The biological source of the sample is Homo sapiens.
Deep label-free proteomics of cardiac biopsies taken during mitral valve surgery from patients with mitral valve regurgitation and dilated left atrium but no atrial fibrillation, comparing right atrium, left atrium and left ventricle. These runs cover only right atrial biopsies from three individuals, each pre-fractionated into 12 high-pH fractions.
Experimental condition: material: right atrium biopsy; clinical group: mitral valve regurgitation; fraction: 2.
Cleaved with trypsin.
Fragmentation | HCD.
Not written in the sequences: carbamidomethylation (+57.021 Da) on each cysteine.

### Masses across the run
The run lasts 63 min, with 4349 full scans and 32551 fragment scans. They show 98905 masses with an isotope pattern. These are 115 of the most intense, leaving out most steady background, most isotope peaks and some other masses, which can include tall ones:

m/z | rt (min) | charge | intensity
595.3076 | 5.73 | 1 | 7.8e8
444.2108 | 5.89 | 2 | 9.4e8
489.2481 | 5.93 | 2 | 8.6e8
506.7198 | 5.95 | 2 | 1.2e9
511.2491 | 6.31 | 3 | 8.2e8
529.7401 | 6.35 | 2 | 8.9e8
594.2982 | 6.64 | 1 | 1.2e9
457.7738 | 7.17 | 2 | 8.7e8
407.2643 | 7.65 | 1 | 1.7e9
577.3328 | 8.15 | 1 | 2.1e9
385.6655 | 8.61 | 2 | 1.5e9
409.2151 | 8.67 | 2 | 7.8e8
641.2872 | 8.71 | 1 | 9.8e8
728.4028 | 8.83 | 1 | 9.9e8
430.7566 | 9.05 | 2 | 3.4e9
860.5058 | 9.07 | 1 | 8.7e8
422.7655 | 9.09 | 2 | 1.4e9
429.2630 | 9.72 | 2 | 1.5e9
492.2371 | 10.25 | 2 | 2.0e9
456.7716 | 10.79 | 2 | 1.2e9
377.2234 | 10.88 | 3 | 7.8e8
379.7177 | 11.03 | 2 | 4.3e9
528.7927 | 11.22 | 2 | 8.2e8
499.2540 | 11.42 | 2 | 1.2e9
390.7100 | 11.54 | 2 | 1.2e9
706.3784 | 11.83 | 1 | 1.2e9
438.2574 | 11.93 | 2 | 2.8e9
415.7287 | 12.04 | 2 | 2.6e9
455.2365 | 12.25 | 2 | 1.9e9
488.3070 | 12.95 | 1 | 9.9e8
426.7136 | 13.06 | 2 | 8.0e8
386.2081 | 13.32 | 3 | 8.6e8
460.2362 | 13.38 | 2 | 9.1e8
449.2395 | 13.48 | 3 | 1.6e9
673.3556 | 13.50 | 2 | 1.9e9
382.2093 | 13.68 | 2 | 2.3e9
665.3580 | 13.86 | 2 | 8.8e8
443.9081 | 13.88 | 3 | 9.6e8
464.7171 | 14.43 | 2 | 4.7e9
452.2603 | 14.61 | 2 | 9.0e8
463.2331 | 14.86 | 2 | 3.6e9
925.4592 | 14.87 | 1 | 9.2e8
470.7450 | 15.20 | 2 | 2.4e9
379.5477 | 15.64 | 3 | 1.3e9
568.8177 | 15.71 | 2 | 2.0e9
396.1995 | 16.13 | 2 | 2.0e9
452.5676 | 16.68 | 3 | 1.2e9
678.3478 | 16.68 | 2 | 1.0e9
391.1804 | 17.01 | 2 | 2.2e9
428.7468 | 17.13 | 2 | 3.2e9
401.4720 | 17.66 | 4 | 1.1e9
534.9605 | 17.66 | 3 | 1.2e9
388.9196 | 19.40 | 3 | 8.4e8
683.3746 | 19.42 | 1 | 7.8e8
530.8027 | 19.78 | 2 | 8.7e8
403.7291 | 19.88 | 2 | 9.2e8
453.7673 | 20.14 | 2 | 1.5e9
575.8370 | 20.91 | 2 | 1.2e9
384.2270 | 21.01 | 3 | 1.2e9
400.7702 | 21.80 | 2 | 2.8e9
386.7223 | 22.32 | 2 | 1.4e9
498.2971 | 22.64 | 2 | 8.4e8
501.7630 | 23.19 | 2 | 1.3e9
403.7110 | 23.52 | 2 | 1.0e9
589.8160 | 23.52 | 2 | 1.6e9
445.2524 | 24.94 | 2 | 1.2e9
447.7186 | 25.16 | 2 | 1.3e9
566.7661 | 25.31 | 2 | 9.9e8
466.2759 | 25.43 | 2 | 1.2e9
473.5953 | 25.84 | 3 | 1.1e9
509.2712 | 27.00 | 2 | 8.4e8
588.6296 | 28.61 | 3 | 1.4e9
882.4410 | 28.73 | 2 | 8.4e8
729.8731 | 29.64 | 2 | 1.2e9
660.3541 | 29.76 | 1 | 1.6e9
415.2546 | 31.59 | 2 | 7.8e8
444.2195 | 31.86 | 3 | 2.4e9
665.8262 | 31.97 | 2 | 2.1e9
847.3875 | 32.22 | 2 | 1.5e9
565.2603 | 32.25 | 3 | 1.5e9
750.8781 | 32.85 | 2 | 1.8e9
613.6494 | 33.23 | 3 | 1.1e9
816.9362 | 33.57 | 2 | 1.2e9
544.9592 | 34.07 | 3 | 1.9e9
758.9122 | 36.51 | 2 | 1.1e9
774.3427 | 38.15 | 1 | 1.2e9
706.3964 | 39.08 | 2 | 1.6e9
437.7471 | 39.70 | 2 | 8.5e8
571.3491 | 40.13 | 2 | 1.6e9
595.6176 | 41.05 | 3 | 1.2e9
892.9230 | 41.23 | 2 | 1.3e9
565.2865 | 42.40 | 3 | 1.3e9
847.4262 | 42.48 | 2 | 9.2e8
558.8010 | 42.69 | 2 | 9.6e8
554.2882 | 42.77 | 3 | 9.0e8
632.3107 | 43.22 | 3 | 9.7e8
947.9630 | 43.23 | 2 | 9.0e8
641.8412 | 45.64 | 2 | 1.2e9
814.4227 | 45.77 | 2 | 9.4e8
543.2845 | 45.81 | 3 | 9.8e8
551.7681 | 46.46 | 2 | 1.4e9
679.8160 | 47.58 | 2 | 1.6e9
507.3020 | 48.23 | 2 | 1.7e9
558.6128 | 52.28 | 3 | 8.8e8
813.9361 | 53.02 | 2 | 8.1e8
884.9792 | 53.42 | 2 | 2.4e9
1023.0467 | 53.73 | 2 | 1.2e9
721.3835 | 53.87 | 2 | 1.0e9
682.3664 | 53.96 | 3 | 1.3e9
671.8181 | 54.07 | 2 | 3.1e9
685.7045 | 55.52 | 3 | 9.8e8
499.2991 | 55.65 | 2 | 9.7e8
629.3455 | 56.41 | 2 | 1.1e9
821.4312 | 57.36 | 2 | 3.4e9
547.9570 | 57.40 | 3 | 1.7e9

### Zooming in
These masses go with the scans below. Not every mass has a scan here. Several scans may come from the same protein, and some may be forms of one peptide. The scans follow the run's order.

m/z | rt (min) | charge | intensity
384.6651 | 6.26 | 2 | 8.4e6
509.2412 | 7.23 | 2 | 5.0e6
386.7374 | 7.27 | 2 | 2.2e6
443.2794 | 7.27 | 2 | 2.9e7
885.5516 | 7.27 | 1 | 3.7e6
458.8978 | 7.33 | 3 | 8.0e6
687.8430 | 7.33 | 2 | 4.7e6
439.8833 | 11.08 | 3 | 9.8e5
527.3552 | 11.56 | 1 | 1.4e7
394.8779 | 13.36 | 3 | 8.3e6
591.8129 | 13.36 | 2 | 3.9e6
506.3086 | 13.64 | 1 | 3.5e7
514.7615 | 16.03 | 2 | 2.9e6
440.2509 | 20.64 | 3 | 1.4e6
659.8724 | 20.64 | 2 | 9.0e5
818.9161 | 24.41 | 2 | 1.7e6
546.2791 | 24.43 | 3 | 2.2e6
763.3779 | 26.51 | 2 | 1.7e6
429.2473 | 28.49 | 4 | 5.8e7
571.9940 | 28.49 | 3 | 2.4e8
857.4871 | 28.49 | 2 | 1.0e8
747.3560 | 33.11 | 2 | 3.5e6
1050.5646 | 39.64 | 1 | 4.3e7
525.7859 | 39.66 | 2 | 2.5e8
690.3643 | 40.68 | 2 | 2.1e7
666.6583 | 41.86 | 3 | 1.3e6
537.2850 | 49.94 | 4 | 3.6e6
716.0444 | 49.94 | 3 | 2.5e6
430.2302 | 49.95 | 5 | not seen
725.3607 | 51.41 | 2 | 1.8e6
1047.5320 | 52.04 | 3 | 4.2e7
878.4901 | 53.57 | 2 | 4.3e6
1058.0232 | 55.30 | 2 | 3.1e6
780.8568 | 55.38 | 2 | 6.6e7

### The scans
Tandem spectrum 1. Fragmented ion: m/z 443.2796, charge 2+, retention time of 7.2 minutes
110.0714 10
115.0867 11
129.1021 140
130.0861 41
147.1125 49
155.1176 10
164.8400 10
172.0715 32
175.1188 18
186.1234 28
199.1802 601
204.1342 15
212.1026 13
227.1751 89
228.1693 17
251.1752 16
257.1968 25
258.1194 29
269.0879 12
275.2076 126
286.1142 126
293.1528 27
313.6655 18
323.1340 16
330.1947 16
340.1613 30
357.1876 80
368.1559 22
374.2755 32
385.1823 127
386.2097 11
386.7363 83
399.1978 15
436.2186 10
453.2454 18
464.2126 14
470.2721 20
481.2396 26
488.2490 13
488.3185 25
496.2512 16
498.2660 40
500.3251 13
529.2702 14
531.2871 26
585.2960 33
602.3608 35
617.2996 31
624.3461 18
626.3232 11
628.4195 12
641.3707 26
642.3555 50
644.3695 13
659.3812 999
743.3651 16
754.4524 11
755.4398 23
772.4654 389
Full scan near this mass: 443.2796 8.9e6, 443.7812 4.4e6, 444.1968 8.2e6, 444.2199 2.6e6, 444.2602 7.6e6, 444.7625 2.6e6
Suggested sequence: IIGNNVKK 0.99
Protein: Glycerol-3-phosphate dehydrogenase 1-like protein (GPD1L, Q8N335)
Peaks accounted for: 659.3812 = y6, 199.1802 = a2, 772.4654 = y7, 129.1021 = y1-H2O, 385.1823 = int GNNV, 275.2076 = y2, 286.1142 = int GNN, 227.1751 = b2, 386.7363 = y7 2+, 642.3555 = y6-NH3, 147.1125 = y1, 130.0861 = y1-NH3, 602.3608 = y5, 172.0715 = int GN, 374.2755 = y3, 257.1968 = y2-H2O, 488.3185 = y4, 755.4398 = y7-NH3, 228.1693 = int VK, 330.1947 = y6 2+, 399.1978 = int IGNN

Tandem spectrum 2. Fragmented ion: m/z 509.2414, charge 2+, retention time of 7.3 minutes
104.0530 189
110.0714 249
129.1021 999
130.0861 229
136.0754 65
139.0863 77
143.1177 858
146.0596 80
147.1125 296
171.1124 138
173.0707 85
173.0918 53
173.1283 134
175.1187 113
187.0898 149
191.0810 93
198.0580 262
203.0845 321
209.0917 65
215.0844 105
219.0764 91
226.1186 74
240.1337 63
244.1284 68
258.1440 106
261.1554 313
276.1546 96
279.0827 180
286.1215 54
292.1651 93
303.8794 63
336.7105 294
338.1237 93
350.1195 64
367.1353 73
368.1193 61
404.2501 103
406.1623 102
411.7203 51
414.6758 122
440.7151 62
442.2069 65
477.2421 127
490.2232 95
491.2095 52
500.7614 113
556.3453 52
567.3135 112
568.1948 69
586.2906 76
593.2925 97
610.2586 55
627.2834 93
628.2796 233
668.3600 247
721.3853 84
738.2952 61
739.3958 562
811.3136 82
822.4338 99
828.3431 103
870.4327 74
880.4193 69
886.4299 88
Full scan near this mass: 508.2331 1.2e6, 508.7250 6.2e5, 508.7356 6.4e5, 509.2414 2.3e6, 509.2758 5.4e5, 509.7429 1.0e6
Suggested sequence: MM[+15.9949]ATYKEK 0.60; alternatively M[+15.9949]MATYKEK 0.40
Positional isomers that this scan does not fully resolve.
Protein: Succinate dehydrogenase [ubiquinone] iron-sulfur subunit, mitochondrial (SDHB, P21912)
Peaks accounted for (top candidate): 129.1021 = y1-H2O, 739.3958 = y6, 147.1125 = y1, 668.3600 = y5, 130.0861 = y1-NH3, 104.0530 = imm. M, 279.0827 = b2, 477.2421 = precursor-CH4SO 2+, 567.3135 = y4, 258.1440 = y2-H2O, 215.0844 = b2-CH4SO, 404.2501 = y3, 822.4338 = y7-CH4SO, 276.1546 = y2, 886.4299 = y7, 721.3853 = y6-H2O, 136.0754 = imm. Y, 350.1195 = b3, 286.1215 = b3-CH4SO

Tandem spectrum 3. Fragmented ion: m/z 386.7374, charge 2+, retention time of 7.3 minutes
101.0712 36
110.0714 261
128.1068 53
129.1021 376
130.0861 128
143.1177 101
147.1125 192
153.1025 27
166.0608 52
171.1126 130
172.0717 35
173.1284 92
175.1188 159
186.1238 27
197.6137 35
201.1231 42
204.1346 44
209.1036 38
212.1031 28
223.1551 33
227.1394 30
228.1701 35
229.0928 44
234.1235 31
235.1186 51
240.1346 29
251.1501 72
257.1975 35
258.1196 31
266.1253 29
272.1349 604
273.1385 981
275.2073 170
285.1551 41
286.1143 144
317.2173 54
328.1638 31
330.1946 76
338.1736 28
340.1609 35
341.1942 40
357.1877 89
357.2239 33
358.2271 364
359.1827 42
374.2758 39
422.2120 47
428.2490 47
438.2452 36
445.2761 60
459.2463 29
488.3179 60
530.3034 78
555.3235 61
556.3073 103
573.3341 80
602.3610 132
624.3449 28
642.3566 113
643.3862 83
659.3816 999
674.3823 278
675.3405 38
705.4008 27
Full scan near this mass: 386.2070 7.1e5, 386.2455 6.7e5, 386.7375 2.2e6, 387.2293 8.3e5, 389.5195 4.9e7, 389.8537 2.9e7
Compared with scan 1, the neutral mass is about 113.08 Da lighter. The two peak together, so the shorter may have broken off the longer in the ion source. The peaks in common include scan 1's y1, y2, y3, y4, y5, y6 and y6 2+.
Suggested sequence: IGNNVKK 0.99
Protein: Glycerol-3-phosphate dehydrogenase 1-like protein (GPD1L, Q8N335)
Peaks accounted for: 659.3816 = y6, 129.1021 = y1-H2O, 147.1125 = y1, 275.2073 = y2, 286.1143 = int GNN, 602.3610 = y5, 171.1126 = b2, 130.0861 = y1-NH3, 642.3566 = y6-NH3, 143.1177 = a2, 330.1946 = y6 2+, 488.3179 = y4, 285.1551 = b3, 374.2758 = y3, 257.1975 = y2-H2O, 328.1638 = int NNV, 153.1025 = b2-H2O

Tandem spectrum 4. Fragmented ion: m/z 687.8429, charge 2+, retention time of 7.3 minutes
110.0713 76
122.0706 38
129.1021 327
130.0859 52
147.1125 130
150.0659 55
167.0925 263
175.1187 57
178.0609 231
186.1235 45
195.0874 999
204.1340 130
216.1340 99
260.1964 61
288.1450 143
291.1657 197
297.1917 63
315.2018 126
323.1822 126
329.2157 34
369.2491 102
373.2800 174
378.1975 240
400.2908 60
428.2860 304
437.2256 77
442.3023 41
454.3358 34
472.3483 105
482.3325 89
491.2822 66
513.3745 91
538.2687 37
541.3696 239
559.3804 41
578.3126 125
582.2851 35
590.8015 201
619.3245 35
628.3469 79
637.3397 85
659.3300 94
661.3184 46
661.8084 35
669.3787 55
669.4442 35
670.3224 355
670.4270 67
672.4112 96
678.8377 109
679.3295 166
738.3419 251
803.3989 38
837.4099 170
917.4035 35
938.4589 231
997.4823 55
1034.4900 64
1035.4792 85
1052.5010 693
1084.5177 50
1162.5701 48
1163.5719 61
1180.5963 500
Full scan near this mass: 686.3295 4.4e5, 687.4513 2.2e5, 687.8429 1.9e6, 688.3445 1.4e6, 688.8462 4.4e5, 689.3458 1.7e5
Suggested sequence: GHKNTVCSLSSGK 0.99
Protein: Phospholipase A-2-activating protein (PLAA, Q9Y263)
Peaks accounted for: 195.0874 = b2, 1052.5010 = y10, 1180.5963 = y11, 129.1021 = y1-H2O, 167.0925 = a2, 738.3419 = y7, 378.1975 = y4, 938.4589 = y9, 590.8015 = y11 2+, 291.1657 = y3, 837.4099 = y8, 679.3295 = precursor-NH3 2+, 147.1125 = y1, 204.1340 = y2, 323.1822 = b3, 578.3126 = y6, 678.8377 = precursor-H2O 2+, 659.3300 = y12 2+, 637.3397 = b6, 1035.4792 = y10-NH3, 437.2256 = b4, 110.0713 = imm. H, 491.2822 = y5, 1034.4900 = y10-H2O, 1163.5719 = y11-NH3, 997.4823 = b9, 130.0859 = y1-NH3, 1084.5177 = b10, 186.1235 = y2-H2O, 538.2687 = b5, 582.2851 = y11-NH3 2+, 619.3245 = b6-H2O

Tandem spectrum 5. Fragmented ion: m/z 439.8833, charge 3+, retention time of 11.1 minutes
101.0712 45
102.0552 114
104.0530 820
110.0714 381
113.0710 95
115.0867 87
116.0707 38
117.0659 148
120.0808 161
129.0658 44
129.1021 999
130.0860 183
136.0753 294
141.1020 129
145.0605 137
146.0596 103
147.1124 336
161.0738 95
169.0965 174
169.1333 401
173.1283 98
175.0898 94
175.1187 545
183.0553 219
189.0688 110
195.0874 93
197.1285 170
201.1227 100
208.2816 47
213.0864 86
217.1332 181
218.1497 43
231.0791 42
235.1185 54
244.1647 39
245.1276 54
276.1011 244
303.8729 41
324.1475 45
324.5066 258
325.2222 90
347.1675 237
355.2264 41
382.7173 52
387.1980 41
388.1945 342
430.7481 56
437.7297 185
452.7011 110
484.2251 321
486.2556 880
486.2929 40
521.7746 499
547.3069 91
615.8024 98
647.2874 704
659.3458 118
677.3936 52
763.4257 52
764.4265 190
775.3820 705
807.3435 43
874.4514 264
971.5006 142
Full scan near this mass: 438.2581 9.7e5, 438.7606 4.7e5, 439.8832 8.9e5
Suggested sequence: SGMAPVKYHGDR 0.99
Protein: DnaJ homolog subfamily C member 10 (DNAJC10, Q8IXB1)
Peaks accounted for: 486.2556 = y8 2+, 104.0530 = imm. M, 775.3820 = y6, 647.2874 = y5, 175.1187 = y1, 521.7746 = y9 2+, 169.1333 = int PV-CO, 110.0714 = imm. H, 388.1945 = y6 2+, 484.2251 = y4, 136.0753 = imm. Y, 874.4514 = y7, 276.1011 = b3, 347.1675 = y3, 437.7297 = y7 2+, 169.0965 = int AP, 197.1285 = int PV, 117.0659 = a2, 971.5006 = y8, 145.0605 = b2, 141.1020 = int AP-CO, 189.0688 = int GM, 615.8024 = y11 2+, 161.0738 = int GM-CO, 195.0874 = int HG, 325.2222 = int PVK, 324.1475 = y5 2+

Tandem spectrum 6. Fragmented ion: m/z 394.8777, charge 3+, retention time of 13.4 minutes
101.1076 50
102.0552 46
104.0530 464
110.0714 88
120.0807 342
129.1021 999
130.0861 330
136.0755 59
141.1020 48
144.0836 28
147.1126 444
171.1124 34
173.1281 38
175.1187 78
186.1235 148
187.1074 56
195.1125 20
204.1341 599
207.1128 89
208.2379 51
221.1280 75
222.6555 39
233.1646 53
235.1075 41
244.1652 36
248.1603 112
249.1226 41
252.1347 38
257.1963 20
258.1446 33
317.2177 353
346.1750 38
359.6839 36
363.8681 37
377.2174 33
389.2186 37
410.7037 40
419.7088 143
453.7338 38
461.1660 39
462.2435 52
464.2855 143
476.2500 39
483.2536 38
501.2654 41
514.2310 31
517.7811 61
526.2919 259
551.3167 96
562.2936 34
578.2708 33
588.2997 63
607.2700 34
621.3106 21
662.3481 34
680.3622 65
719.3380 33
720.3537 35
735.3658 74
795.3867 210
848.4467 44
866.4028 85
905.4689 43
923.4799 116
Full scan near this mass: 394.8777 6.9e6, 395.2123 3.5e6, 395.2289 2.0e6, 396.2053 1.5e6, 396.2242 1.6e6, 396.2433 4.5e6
Suggested sequence: MKKDESFLGK 0.99
Protein: Beta-parvin (PARVB, Q9HBI1)
Peaks accounted for: 129.1021 = y1-H2O, 204.1341 = y2, 104.0530 = imm. M, 147.1126 = y1, 317.2177 = y3, 120.0807 = imm. F, 130.0861 = y1-NH3, 526.2919 = y9 2+, 795.3867 = y7, 186.1235 = y2-H2O, 464.2855 = y4, 923.4799 = y8, 551.3167 = y5, 207.1128 = int SF-CO, 866.4028 = b7, 680.3622 = y6, 517.7811 = y9-NH3 2+, 187.1074 = y2-NH3, 462.2435 = y8 2+, 101.1076 = imm. K, 102.0552 = imm. E, 905.4689 = y8-H2O, 501.2654 = int KKDE, 235.1075 = int SF, 453.7338 = y8-NH3 2+, 252.1347 = b4 2+, 662.3481 = y6-H2O, 171.1124 = int LG, 719.3380 = b6, 257.1963 = int KK

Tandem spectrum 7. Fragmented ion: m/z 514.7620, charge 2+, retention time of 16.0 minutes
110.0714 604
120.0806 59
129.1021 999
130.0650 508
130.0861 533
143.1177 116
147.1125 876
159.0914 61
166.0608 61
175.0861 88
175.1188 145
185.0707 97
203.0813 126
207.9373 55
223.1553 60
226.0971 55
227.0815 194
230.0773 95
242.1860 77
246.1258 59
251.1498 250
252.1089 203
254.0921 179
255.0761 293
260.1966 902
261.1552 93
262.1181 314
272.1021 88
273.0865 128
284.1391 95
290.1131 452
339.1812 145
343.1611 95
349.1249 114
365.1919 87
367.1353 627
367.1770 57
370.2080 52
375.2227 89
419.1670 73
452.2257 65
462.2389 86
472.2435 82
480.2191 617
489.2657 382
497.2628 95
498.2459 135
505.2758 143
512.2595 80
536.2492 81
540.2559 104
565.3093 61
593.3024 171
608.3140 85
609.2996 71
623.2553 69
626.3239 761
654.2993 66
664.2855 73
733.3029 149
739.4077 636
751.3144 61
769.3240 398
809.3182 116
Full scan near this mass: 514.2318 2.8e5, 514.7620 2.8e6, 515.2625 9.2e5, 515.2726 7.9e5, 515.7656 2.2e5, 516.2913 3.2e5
Suggested sequence: SW[+15.9949]LHNDLK 0.75
Protein: NADH-ubiquinone oxidoreductase 75 kDa subunit, mitochondrial (NDUFS1, P28331), if the peptide is right
Peaks accounted for: 129.1021 = y1-H2O, 260.1966 = y2, 147.1125 = y1, 626.3239 = y5, 739.4077 = y6, 367.1353 = int HND, 480.2191 = int LHND, 110.0714 = imm. H, 130.0861 = y1-NH3, 290.1131 = b2, 769.3240 = b6, 489.2657 = y4, 262.1181 = a2, 251.1498 = int LH, 252.1089 = int HN, 540.2559 = b4, 230.0773 = int ND, 343.1611 = int NDL, 375.2227 = y3, 272.1021 = b2-H2O, 365.1919 = int LHN, 462.2389 = y7-H2O 2+, 608.3140 = y5-H2O, 472.2435 = y4-NH3, 512.2595 = a4, 242.1860 = y2-H2O, 609.2996 = y5-NH3, 654.2993 = b5, 159.0914 = imm. W, 751.3144 = b6-H2O, 223.1553 = int LH-CO, 370.2080 = y6 2+

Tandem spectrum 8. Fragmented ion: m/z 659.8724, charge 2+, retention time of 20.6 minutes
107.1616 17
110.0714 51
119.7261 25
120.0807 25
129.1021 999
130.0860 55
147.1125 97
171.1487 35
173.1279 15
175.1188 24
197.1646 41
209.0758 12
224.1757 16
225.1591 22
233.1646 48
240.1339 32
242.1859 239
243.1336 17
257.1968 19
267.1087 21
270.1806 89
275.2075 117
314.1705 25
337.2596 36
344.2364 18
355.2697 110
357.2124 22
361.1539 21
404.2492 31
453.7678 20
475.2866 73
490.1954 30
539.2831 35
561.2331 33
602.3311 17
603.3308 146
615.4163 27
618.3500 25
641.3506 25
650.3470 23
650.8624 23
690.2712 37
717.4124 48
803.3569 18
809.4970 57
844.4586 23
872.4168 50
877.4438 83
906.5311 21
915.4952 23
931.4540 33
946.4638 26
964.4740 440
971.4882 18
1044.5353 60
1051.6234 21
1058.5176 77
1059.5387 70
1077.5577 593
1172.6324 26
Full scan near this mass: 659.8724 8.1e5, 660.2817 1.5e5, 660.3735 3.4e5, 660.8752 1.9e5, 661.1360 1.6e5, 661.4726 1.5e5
Suggested sequence: LKISCLEAEKK 0.99
Protein: Exocyst complex component 1 (EXOC1, Q9NV70)
Peaks accounted for: 129.1021 = y1-H2O, 1077.5577 = y9, 964.4740 = y8, 242.1859 = b2, 603.3308 = y10 2+, 275.2075 = y2, 355.2697 = b3, 147.1125 = y1, 877.4438 = y7, 475.2866 = y4, 1059.5387 = y9-H2O, 1044.5353 = b9, 130.0860 = y1-NH3, 717.4124 = y6, 337.2596 = b3-H2O, 539.2831 = y9 2+, 404.2492 = y3, 490.1954 = int SCLE, 1172.6324 = b10, 946.4638 = y8-H2O, 314.1705 = int LEA, 650.8624 = precursor-H2O 2+, 915.4952 = b8, 844.4586 = b7, 225.1591 = b2-NH3, 361.1539 = int ISC, 257.1968 = y2-H2O, 602.3311 = b5, 243.1336 = int LE, 224.1757 = b2-H2O

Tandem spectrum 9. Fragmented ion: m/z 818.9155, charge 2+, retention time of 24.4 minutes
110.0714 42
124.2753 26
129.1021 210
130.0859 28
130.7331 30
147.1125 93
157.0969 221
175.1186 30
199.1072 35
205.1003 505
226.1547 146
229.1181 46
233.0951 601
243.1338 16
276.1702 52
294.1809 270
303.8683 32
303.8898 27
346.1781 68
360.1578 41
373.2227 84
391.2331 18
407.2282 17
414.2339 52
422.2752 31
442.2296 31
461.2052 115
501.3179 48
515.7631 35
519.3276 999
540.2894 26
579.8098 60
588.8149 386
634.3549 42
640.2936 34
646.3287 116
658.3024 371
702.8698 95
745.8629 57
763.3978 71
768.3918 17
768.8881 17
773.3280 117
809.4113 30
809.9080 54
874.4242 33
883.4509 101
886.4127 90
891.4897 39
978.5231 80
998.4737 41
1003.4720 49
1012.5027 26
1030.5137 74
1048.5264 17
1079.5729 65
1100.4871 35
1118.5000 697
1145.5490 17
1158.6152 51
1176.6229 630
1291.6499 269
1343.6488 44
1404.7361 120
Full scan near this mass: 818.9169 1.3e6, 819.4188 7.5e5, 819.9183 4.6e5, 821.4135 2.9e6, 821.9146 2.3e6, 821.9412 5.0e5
Suggested sequence: TMIDPTSKEDPKFK 0.99
Protein: Beta-parvin (PARVB, Q9HBI1)
Peaks accounted for: 519.3276 = y4, 1118.5000 = b10, 1176.6229 = y10, 233.0951 = b2, 205.1003 = a2, 588.8149 = y10 2+, 658.3024 = int PTSKED, 294.1809 = y2, 1291.6499 = y11, 129.1021 = y1-H2O, 226.1547 = int PK, 1404.7361 = y12, 646.3287 = y11 2+, 461.2052 = b4, 702.8698 = y12 2+, 147.1125 = y1, 373.2227 = int PKF, 978.5231 = y8, 763.3978 = y6, 346.1781 = b3, 1079.5729 = y9, 579.8098 = y10-H2O 2+, 745.8629 = b13 2+, 809.9080 = precursor-H2O 2+, 276.1702 = y2-H2O, 414.2339 = int PTSK, 1158.6152 = y10-H2O, 1003.4720 = b9, 501.3179 = y4-H2O, 229.1181 = int ID, 1343.6488 = b12, 634.3549 = y5, 360.1578 = int MID, 891.4897 = y7, 199.1072 = int PT, 1100.4871 = b10-H2O, 874.4242 = b8, 422.2752 = y3, 130.0859 = y1-NH3, 540.2894 = y9 2+, 768.8881 = y13 2+ iso1, 768.3918 = y13 2+

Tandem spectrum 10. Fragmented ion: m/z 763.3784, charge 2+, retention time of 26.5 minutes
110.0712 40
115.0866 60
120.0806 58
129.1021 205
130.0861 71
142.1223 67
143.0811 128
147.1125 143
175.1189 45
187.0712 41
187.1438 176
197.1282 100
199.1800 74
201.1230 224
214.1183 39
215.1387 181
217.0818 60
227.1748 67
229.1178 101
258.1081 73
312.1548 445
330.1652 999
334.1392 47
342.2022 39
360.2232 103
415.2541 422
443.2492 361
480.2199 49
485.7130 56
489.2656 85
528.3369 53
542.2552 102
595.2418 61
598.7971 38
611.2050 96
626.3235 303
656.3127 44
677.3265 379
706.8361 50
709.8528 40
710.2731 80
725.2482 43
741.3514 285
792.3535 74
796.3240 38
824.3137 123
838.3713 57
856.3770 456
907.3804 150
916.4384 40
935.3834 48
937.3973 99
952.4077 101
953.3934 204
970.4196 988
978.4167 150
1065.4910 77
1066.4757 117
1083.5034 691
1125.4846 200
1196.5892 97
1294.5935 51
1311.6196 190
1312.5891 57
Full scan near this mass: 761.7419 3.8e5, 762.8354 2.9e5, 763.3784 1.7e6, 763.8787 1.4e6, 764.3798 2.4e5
Suggested sequence: LTDIINN[+0.9840]DHENVK 0.98
Protein: Glycerol-3-phosphate dehydrogenase 1-like protein (GPD1L, Q8N335)
Peaks accounted for: 330.1652 = b3, 970.4196 = y8, 1083.5034 = y9, 856.3770 = y7, 312.1548 = b3-H2O, 415.2541 = a4, 443.2492 = b4, 626.3235 = y5, 741.3514 = y6, 201.1230 = int DI-CO, 129.1021 = y1-H2O, 953.3934 = y8-NH3, 1311.6196 = y11, 215.1387 = b2, 187.1438 = a2, 147.1125 = y1, 1066.4757 = y9-NH3, 360.2232 = y3, 542.2552 = y9 2+, 952.4077 = y8-H2O, 229.1178 = int DI, 197.1282 = b2-H2O, 1196.5892 = y10, 489.2656 = y4, 1065.4910 = y9-H2O, 199.1800 = int II-CO, 130.0861 = y1-NH3, 227.1748 = int II, 217.0818 = int TD, 838.3713 = y7-H2O, 485.7130 = y8 2+, 1294.5935 = y11-NH3, 706.8361 = y12 2+, 480.2199 = int HENV, 656.3127 = y11 2+, 110.0712 = imm. H, 214.1183 = int NV, 342.2022 = int DII, 598.7971 = y10 2+

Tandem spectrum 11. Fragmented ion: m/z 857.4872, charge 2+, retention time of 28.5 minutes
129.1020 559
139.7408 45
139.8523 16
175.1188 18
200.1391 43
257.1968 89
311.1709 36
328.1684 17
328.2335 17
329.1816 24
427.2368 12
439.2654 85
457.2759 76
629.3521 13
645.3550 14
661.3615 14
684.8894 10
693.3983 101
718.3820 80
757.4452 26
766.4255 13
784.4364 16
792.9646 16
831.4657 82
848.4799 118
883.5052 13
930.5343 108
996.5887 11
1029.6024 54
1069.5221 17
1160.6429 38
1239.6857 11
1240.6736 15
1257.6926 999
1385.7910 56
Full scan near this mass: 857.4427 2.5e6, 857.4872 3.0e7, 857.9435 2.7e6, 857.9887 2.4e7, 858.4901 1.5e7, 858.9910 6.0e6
Suggested sequence: EAKKPMVVLGSSALQR 0.99
Protein: NADH-ubiquinone oxidoreductase 75 kDa subunit, mitochondrial (NDUFS1, P28331)
Peaks accounted for: 1257.6926 = y12, 848.4799 = precursor-H2O 2+, 930.5343 = y9, 693.3983 = y13 2+, 257.1968 = int KK, 439.2654 = b4-H2O, 831.4657 = y8, 718.3820 = y7, 457.2759 = b4, 1385.7910 = y13, 1029.6024 = y10, 200.1391 = int AK, 1160.6429 = y11, 311.1709 = b3-H2O, 757.4452 = y14 2+, 329.1816 = b3, 175.1188 = y1, 328.1684 = int PMV, 328.2335 = int AKK, 792.9646 = y15 2+, 784.4364 = b7, 1240.6736 = y12-NH3, 661.3615 = y6, 629.3521 = y12 2+, 883.5052 = b8, 766.4255 = b7-H2O, 427.2368 = int PMVV, 1239.6857 = y12-H2O, 996.5887 = b9, 684.8894 = y13-NH3 2+

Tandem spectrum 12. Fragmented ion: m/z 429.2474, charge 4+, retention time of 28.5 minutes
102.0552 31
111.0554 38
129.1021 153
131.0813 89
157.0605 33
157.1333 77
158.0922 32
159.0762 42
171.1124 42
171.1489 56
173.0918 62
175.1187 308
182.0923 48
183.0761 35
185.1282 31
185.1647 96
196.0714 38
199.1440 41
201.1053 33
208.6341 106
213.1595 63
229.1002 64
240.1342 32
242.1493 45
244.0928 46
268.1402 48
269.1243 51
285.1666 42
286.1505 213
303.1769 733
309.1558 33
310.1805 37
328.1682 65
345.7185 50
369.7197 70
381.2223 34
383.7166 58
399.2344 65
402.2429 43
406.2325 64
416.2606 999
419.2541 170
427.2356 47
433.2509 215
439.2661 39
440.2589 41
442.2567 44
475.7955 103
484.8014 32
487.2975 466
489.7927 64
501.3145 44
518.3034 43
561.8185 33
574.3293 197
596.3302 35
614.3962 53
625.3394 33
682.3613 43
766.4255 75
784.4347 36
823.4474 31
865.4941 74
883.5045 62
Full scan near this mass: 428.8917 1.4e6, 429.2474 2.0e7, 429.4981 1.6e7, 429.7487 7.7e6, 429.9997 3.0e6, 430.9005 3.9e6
Same neutral mass as scan 11, in a different charge state and at about the same time. Recurring here: that scan's b7, b8 and y1.
Suggested sequence: EAKKPMVVLGSSALQR 0.90
Protein: NADH-ubiquinone oxidoreductase 75 kDa subunit, mitochondrial (NDUFS1, P28331)
Peaks accounted for: 416.2606 = y3, 303.1769 = y2, 487.2975 = y4, 175.1187 = y1, 433.2509 = b8-H2O 2+, 286.1505 = y2-NH3, 574.3293 = y5, 208.6341 = y3 2+, 185.1647 = int VL-CO, 131.0813 = int SA-CO, 157.1333 = int AL-CO, 766.4255 = b7-H2O, 865.4941 = b8-H2O, 328.1682 = int PMV, 399.2344 = y3-NH3, 489.7927 = b9-H2O 2+, 229.1002 = int PM, 213.1595 = int VL, 173.0918 = a2, 883.5045 = b8, 383.7166 = b7-H2O 2+, 171.1489 = int VV-CO, 427.2356 = int PMVV, 242.1493 = int LQ, 442.2567 = b8 2+, 518.3034 = b10-H2O 2+, 159.0762 = int SA, 171.1124 = int LG, 285.1666 = y2-H2O, 199.1440 = int VV, 439.2661 = b4-H2O, 784.4347 = b7, 183.0761 = b2-H2O, 201.1053 = int PM-CO, 561.8185 = b11-H2O 2+, 158.0922 = y1-NH3, 185.1282 = int AL, 102.0552 = a1

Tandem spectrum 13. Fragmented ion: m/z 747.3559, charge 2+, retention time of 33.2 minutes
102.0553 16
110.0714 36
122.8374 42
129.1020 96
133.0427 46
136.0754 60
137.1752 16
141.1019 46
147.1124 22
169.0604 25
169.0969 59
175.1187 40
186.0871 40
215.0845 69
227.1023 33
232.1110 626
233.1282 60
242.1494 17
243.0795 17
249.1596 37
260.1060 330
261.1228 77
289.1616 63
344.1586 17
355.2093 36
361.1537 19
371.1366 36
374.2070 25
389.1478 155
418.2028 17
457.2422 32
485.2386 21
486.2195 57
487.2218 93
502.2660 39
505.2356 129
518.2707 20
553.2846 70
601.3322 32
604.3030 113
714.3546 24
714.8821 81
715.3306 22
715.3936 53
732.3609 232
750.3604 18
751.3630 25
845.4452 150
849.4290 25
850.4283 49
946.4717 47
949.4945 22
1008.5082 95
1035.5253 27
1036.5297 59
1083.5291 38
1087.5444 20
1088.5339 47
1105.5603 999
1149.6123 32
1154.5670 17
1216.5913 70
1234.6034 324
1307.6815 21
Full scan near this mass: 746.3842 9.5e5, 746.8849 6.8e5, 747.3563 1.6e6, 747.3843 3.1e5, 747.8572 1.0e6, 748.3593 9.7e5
Suggested sequence: CVEPYIQVSENR 0.99
Protein: EGF-containing fibulin-like extracellular matrix protein 2 (EFEMP2, O95967)
Peaks accounted for: 1105.5603 = y9, 232.1110 = a2, 260.1060 = b2, 1234.6034 = y10, 732.3609 = y6, 389.1478 = b3, 845.4452 = y7, 505.2356 = y4, 604.3030 = y5, 1008.5082 = y8, 487.2218 = y4-H2O, 261.1228 = int PY, 553.2846 = y9 2+, 1216.5913 = y10-H2O, 289.1616 = y2, 136.0754 = imm. Y, 233.1282 = int PY-CO, 1088.5339 = y9-NH3, 133.0427 = a1, 175.1187 = y1, 502.2660 = int PYIQ, 371.1366 = b3-H2O, 227.1023 = int EP, 601.3322 = int PYIQV, 374.2070 = int PYI, 714.3546 = y6-H2O, 715.3306 = y6-NH3, 1087.5444 = y9-H2O, 361.1537 = a3, 242.1494 = int IQ, 418.2028 = y3, 102.0553 = imm. E
Another precursor seems to contribute: GQGTLSVVTMYHAK (2+), giving 147.1124 = y1, 186.0871 = b2, 344.1586 = b4, 355.2093 = y3, 457.2422 = b5, 518.2707 = y4, 750.3604 = y6, 849.4290 = y7, 1035.5253 = y9

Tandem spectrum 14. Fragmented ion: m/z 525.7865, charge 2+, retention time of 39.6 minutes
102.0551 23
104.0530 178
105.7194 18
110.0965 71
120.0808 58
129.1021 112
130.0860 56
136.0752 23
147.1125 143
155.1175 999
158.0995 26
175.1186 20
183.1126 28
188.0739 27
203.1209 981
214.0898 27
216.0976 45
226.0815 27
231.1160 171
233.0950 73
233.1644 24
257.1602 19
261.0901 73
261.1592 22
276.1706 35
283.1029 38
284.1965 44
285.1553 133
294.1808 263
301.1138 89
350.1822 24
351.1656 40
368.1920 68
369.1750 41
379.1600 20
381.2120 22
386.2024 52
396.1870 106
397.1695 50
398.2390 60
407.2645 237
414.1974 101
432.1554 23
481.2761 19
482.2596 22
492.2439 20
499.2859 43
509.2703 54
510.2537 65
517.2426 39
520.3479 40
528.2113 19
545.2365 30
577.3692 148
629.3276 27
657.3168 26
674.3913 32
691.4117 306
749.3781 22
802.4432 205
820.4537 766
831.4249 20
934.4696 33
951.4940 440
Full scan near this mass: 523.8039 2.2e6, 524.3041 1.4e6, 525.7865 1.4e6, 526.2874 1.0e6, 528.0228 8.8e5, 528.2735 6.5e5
Suggested sequence: VMENGLLFK 0.99
Protein: Glycerol-3-phosphate dehydrogenase 1-like protein (GPD1L, Q8N335)
Peaks accounted for: 203.1209 = a2, 820.4537 = y7, 951.4940 = y8, 691.4117 = y6, 294.1808 = y2, 407.2645 = y3, 802.4432 = y7-H2O, 104.0530 = imm. M, 231.1160 = b2, 577.3692 = y5, 147.1125 = y1, 285.1553 = int NGL, 129.1021 = y1-H2O, 414.1974 = int ENGL, 301.1138 = int ENG, 261.0901 = int ME, 233.0950 = int ME-CO, 398.2390 = int NGLL, 120.0808 = imm. F, 130.0860 = y1-NH3, 284.1965 = int GLL, 520.3479 = y4, 283.1029 = int ENG-H2O, 276.1706 = y2-H2O, 934.4696 = y8-NH3, 674.3913 = y6-NH3, 233.1644 = int LF-CO, 102.0551 = imm. E, 432.1554 = int MENG, 261.1592 = int LF

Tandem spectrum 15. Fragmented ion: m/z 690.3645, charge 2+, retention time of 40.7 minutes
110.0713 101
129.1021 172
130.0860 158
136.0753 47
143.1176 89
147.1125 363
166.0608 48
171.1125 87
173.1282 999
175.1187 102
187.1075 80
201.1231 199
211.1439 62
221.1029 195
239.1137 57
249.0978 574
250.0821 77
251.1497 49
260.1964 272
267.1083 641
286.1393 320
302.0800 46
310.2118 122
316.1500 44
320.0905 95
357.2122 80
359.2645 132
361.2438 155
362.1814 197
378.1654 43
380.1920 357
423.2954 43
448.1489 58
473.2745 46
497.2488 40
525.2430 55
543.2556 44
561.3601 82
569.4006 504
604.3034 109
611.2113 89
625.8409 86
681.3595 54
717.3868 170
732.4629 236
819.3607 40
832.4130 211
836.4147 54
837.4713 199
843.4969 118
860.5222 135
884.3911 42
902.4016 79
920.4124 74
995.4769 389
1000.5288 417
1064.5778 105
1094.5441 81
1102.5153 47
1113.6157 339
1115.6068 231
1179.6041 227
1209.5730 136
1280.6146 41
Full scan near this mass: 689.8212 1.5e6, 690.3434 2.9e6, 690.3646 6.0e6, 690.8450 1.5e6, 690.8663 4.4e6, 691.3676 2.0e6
Suggested sequence: no reliable match

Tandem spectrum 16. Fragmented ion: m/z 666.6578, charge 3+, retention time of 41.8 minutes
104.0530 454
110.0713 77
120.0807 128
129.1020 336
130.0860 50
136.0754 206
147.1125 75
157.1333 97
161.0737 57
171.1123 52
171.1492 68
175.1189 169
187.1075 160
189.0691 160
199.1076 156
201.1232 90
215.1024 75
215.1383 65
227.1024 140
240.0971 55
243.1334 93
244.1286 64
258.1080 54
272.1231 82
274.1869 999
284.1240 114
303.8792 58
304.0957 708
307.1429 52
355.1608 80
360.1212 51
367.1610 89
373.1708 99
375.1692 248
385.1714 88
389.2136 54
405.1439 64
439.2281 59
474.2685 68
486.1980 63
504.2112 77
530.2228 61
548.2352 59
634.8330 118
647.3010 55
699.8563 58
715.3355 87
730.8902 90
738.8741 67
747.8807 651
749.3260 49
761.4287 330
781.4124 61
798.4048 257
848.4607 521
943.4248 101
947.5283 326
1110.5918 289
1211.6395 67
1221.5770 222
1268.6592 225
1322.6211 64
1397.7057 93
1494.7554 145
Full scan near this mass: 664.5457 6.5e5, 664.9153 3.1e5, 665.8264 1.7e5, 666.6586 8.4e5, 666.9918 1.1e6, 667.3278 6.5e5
Suggested sequence: MGDVTPEGTYVSPFKDVR 0.99
Protein: Peroxisomal acyl-coenzyme A oxidase 3 (ACOX3, O15254)
Peaks accounted for: 274.1869 = y2, 304.0957 = b3, 747.8807 = y13 2+, 848.4607 = y7, 104.0530 = imm. M, 761.4287 = y6, 947.5283 = y8, 1110.5918 = y9, 798.4048 = y14 2+, 1268.6592 = y11, 136.0754 = imm. Y, 175.1189 = y1, 187.1075 = int VS, 189.0691 = b2, 199.1076 = int TP, 1494.7554 = y13, 227.1024 = int PE, 120.0807 = imm. F, 634.8330 = y11 2+, 284.1240 = int PEG, 373.1708 = int GDVT, 1397.7057 = y12, 201.1232 = int VT, 385.1714 = int TPEG, 272.1231 = int GDV, 504.2112 = b5, 215.1024 = int DV, 474.2685 = y8 2+, 738.8741 = y13-H2O 2+, 1211.6395 = y10, 244.1286 = int KD, 486.1980 = b5-H2O, 548.2352 = int PEGTY, 161.0737 = a2, 647.3010 = int PEGTYV, 389.2136 = y3, 171.1123 = int TP-CO

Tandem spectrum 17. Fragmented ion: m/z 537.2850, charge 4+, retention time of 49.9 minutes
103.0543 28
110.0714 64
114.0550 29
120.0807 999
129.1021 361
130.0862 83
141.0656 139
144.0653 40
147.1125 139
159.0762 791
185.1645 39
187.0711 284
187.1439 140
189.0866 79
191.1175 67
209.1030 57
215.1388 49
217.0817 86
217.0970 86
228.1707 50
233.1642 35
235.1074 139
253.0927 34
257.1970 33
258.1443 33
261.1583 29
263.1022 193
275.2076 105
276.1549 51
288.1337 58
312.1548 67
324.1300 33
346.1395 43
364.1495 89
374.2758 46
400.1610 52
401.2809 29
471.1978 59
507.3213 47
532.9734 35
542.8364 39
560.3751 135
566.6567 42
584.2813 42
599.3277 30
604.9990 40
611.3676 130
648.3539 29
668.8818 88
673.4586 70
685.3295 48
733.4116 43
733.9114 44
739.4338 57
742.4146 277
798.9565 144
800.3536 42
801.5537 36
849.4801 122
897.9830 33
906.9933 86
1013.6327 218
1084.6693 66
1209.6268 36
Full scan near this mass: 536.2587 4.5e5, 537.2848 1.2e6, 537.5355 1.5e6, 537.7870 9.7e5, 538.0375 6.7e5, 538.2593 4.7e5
Suggested sequence: DAFDTLFDHAPDKLSVVKK 0.99
Protein: Beta-parvin (PARVB, Q9HBI1)
Peaks accounted for: 120.0807 = imm. F, 159.0762 = a2, 129.1021 = y1-H2O, 187.0711 = b2, 742.4146 = y13 2+, 1013.6327 = y9, 263.1022 = int FD, 798.9565 = y14 2+, 187.1439 = int TL-CO, 147.1125 = y1, 235.1074 = int FD-CO, 560.3751 = y5, 611.3676 = y11 2+, 849.4801 = y15 2+, 275.2076 = y2, 364.1495 = int FDT, 668.8818 = y12 2+, 217.0817 = int DT, 906.9933 = y16 2+, 130.0862 = y1-NH3, 189.0866 = int DT-CO, 673.4586 = y6, 1084.6693 = y10, 110.0714 = imm. H, 471.1978 = int FDHA, 209.1030 = int HA, 400.1610 = int FDH, 228.1707 = int VK, 215.1388 = int TL, 507.3213 = y9 2+, 374.2758 = y3, 733.9114 = y13-H2O 2+ iso1, 733.4116 = y13-H2O 2+, 346.1395 = int FDT-H2O, 566.6567 = y15 3+, 604.9990 = y16 3+, 542.8364 = y10 2+, 801.5537 = y7, 233.1642 = int LF-CO, 532.9734 = y14 3+, 253.0927 = int DH, 897.9830 = y16-H2O 2+, 257.1970 = y2-H2O, 324.1300 = int DHA, 261.1583 = int LF, 401.2809 = y7 2+

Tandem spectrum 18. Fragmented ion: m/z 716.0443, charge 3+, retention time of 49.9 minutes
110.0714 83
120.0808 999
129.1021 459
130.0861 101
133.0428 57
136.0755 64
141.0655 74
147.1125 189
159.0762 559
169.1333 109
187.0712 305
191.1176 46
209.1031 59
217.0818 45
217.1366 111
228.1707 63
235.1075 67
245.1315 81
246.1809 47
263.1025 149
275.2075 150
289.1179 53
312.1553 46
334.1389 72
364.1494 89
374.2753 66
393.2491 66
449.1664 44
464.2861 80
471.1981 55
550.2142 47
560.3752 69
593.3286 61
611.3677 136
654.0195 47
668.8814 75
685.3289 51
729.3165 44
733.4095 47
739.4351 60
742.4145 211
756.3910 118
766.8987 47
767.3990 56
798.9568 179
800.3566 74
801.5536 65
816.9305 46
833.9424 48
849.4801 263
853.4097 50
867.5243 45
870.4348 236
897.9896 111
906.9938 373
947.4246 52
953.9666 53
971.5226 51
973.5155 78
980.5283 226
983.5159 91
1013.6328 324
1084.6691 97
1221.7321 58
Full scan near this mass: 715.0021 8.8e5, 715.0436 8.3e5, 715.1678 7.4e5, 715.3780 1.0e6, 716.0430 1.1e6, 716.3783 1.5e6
Same neutral mass as scan 17, at another charge and at about the same time. Recurring here: scan 17's y9, y10, y11 2+, y12 2+, y13 2+, y14 2+, y15 2+ and y16 2+.
Suggested sequence: DAFDTLFDHAPDKLSVVKK 0.99
Protein: Beta-parvin (PARVB, Q9HBI1)
Peaks accounted for: 120.0808 = imm. F, 159.0762 = a2, 129.1021 = y1-H2O, 906.9938 = y16 2+, 1013.6328 = y9, 187.0712 = b2, 849.4801 = y15 2+, 980.5283 = y17 2+, 742.4145 = y13 2+, 147.1125 = y1, 798.9568 = y14 2+, 275.2075 = y2, 263.1025 = int FD, 611.3677 = y11 2+, 897.9896 = y16-H2O 2+, 130.0861 = y1-NH3, 1084.6691 = y10, 364.1494 = int FDT, 110.0714 = imm. H, 668.8814 = y12 2+, 334.1389 = b3, 560.3752 = y5, 235.1075 = int FD-CO, 374.2753 = y3, 801.5536 = y7, 228.1707 = int VK, 209.1031 = int HA, 1221.7321 = y11, 471.1981 = int FDHA, 971.5226 = y17-H2O 2+, 550.2142 = b5, 654.0195 = y17 3+, 733.4095 = y13-H2O 2+, 217.0818 = int DT, 449.1664 = b4

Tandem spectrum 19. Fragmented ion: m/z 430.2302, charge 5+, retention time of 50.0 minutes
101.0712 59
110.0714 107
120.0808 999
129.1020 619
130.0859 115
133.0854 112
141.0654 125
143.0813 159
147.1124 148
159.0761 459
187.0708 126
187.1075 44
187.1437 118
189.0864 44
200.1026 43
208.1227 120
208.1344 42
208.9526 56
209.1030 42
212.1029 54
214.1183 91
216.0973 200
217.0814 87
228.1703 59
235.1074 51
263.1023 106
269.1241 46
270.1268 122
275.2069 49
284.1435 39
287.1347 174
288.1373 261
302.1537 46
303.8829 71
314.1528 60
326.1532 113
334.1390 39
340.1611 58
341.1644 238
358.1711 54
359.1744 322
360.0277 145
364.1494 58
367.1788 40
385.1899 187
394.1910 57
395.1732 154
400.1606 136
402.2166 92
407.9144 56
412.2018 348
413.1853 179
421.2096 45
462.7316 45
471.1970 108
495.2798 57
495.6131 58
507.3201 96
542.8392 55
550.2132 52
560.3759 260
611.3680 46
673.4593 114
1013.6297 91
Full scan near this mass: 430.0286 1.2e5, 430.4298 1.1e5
Suggested sequence: DAFDTLFDHAPDKLSVVKK as its M+1 isotope 0.99
Protein: Beta-parvin (PARVB, Q9HBI1)
Peaks accounted for: 120.0808 = imm. F, 129.1020 = y1-H2O, 159.0761 = a2, 560.3759 = y5, 147.1124 = y1, 400.1606 = int FDH, 187.0708 = b2, 130.0859 = y1-NH3, 673.4593 = y6, 471.1970 = int FDHA, 110.0714 = imm. H, 507.3201 = y9 2+, 1013.6297 = y9, 495.6131 = y13 3+ iso1, 364.1494 = int FDT, 495.2798 = y13 3+, 407.9144 = y11 3+, 542.8392 = y10 2+, 550.2132 = b5, 275.2069 = y2, 611.3680 = y11 2+, 334.1390 = b3

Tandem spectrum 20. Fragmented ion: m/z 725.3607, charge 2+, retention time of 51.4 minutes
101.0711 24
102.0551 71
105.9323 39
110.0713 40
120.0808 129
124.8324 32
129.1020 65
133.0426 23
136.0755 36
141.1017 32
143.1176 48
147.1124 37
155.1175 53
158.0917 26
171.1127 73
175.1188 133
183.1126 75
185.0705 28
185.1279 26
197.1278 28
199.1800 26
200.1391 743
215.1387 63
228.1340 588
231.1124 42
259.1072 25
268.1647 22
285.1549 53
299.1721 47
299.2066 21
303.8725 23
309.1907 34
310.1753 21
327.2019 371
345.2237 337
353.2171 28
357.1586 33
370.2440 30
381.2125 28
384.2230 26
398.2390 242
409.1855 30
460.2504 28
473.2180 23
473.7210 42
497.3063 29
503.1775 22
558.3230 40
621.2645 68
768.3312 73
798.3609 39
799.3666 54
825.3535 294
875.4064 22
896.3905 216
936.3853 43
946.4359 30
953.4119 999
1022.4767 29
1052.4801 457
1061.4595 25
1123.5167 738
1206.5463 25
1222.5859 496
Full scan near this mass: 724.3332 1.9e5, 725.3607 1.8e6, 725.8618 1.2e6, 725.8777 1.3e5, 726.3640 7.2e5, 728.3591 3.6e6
Suggested sequence: unknown

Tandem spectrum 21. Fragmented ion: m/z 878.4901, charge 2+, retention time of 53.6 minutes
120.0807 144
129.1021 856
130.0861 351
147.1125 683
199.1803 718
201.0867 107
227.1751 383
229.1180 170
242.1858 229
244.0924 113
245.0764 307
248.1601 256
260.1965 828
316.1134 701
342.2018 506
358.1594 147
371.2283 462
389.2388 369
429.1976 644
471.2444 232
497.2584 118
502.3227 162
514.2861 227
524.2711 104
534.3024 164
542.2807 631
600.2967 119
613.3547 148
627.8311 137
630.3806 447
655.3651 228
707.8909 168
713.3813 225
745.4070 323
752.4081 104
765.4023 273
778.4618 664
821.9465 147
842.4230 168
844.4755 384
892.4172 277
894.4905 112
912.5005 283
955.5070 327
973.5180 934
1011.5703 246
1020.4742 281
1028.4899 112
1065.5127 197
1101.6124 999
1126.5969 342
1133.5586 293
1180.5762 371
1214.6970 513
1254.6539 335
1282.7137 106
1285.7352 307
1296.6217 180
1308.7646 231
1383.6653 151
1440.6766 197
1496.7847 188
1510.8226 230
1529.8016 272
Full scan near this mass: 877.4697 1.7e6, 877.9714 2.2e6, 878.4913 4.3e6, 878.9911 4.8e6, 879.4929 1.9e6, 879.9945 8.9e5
Suggested sequence: LLDEALKEVDQIELK 0.99
Protein: Exocyst complex component 1 (EXOC1, Q9NV70)
Peaks accounted for: 1101.6124 = y9, 973.5180 = y8, 129.1021 = y1-H2O, 260.1965 = y2, 199.1803 = a2, 316.1134 = int DEA, 147.1125 = y1, 429.1976 = int LDEA, 542.2807 = b5, 1214.6970 = y10, 342.2018 = b3, 371.2283 = y3-H2O, 630.3806 = y5, 844.4755 = y7, 227.1751 = b2, 389.2388 = y3, 130.0861 = y1-NH3, 1126.5969 = b10, 1254.6539 = b11, 955.5070 = y8-H2O, 745.4070 = y6, 245.0764 = int DE, 1285.7352 = y11, 912.5005 = b8, 765.4023 = y13 2+, 1529.8016 = y13, 1011.5703 = b9, 471.2444 = b4, 242.1858 = y2-H2O, 655.3651 = b6, 514.2861 = a5, 1496.7847 = b13, 229.1180 = int LD, 707.8909 = y12 2+, 502.3227 = y4, 613.3547 = y5-NH3, 821.9465 = y14 2+, 358.1594 = int LDE, 627.8311 = b11 2+, 244.0924 = int DQ, 894.4905 = b8-H2O, 201.0867 = int EA, 524.2711 = b5-H2O

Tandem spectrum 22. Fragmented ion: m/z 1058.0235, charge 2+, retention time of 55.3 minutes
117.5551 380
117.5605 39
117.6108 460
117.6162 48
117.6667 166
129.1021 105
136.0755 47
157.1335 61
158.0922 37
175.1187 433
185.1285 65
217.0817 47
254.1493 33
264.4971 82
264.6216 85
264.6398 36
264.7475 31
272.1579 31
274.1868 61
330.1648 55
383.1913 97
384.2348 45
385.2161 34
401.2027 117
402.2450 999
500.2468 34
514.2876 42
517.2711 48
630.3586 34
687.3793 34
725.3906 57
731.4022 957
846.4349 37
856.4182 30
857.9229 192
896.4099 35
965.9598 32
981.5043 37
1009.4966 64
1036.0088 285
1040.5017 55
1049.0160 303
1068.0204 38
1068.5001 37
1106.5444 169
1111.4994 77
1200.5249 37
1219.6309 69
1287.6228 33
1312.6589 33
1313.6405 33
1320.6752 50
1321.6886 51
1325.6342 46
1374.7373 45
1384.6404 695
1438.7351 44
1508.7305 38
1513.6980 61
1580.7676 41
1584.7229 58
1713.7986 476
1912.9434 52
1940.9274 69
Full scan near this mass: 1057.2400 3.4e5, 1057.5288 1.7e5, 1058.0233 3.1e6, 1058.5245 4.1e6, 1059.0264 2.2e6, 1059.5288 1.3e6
Suggested sequence: unknown

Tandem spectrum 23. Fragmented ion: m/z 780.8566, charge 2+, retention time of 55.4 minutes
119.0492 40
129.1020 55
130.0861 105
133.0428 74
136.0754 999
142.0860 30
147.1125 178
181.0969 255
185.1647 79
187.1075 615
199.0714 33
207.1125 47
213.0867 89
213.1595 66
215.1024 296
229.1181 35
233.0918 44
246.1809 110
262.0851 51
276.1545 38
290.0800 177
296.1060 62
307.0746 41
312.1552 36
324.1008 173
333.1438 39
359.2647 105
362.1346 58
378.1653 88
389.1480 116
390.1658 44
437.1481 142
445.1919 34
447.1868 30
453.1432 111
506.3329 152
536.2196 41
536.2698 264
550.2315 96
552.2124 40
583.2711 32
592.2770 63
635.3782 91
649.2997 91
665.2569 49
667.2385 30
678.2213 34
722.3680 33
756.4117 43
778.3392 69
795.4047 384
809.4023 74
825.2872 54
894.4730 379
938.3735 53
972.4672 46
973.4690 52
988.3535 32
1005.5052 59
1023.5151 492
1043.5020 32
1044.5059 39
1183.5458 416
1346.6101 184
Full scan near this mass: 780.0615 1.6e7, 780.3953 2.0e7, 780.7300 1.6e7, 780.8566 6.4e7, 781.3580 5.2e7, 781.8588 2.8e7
Suggested sequence: unassigned

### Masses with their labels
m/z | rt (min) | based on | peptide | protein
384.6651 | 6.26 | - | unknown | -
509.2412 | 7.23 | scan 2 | MM[+15.9949]ATYKEK (site uncertain) | SDHB
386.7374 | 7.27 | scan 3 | IGNNVKK | GPD1L
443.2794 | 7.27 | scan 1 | IIGNNVKK | GPD1L
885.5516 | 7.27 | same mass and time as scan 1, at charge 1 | IIGNNVKK | GPD1L
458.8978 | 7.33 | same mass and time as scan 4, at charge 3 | GHKNTVCSLSSGK | PLAA
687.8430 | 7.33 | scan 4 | GHKNTVCSLSSGK | PLAA
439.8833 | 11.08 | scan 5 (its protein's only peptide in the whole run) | SGMAPVKYHGDR | DNAJC10 (rests on one peptide)
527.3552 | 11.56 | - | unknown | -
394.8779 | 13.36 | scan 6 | MKKDESFLGK | PARVB
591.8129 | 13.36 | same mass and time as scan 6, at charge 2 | MKKDESFLGK | PARVB
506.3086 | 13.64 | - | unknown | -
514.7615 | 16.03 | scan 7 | SW[+15.9949]LHNDLK (uncertain) | NDUFS1, if the peptide is right
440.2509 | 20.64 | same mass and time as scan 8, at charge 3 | LKISCLEAEKK | EXOC1
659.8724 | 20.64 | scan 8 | LKISCLEAEKK | EXOC1
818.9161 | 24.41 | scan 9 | TMIDPTSKEDPKFK | PARVB
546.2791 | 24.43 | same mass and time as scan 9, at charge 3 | TMIDPTSKEDPKFK | PARVB
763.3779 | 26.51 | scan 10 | LTDIINN[+0.9840]DHENVK | GPD1L
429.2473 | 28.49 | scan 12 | EAKKPMVVLGSSALQR | NDUFS1
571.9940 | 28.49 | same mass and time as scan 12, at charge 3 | EAKKPMVVLGSSALQR | NDUFS1
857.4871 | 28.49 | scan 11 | EAKKPMVVLGSSALQR | NDUFS1
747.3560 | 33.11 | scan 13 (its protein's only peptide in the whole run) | CVEPYIQVSENR | EFEMP2 (rests on one peptide)
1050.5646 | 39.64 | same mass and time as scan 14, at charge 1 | VMENGLLFK | GPD1L
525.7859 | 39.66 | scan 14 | VMENGLLFK | GPD1L
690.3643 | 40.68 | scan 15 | unknown | -
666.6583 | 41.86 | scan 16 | MGDVTPEGTYVSPFKDVR | ACOX3
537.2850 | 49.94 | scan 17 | DAFDTLFDHAPDKLSVVKK | PARVB
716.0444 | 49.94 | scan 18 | DAFDTLFDHAPDKLSVVKK | PARVB
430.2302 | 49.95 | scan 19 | DAFDTLFDHAPDKLSVVKK as its M+1 isotope | PARVB
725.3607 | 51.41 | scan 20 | unknown | -
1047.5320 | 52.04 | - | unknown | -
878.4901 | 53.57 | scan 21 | LLDEALKEVDQIELK | EXOC1
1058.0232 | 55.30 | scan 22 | unknown | -
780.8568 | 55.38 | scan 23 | unknown | -

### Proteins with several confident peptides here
- Scans 1, 3, 10 and 14: 4 peptides of Glycerol-3-phosphate dehydrogenase 1-like protein (GPD1L, Q8N335). These scans cover residues 23-30, 52-64 and 172-180 of its 351 residues.
- Scans 6, 9, 17, 18 and 19: 3 peptides of Beta-parvin (PARVB, Q9HBI1). These scans cover residues 15-24, 74-87 and 240-258 of its 364 residues.
- Scans 8 and 21: 2 peptides of Exocyst complex component 1 (EXOC1, Q9NV70). These scans cover residues 220-234 and 743-753 of its 894 residues.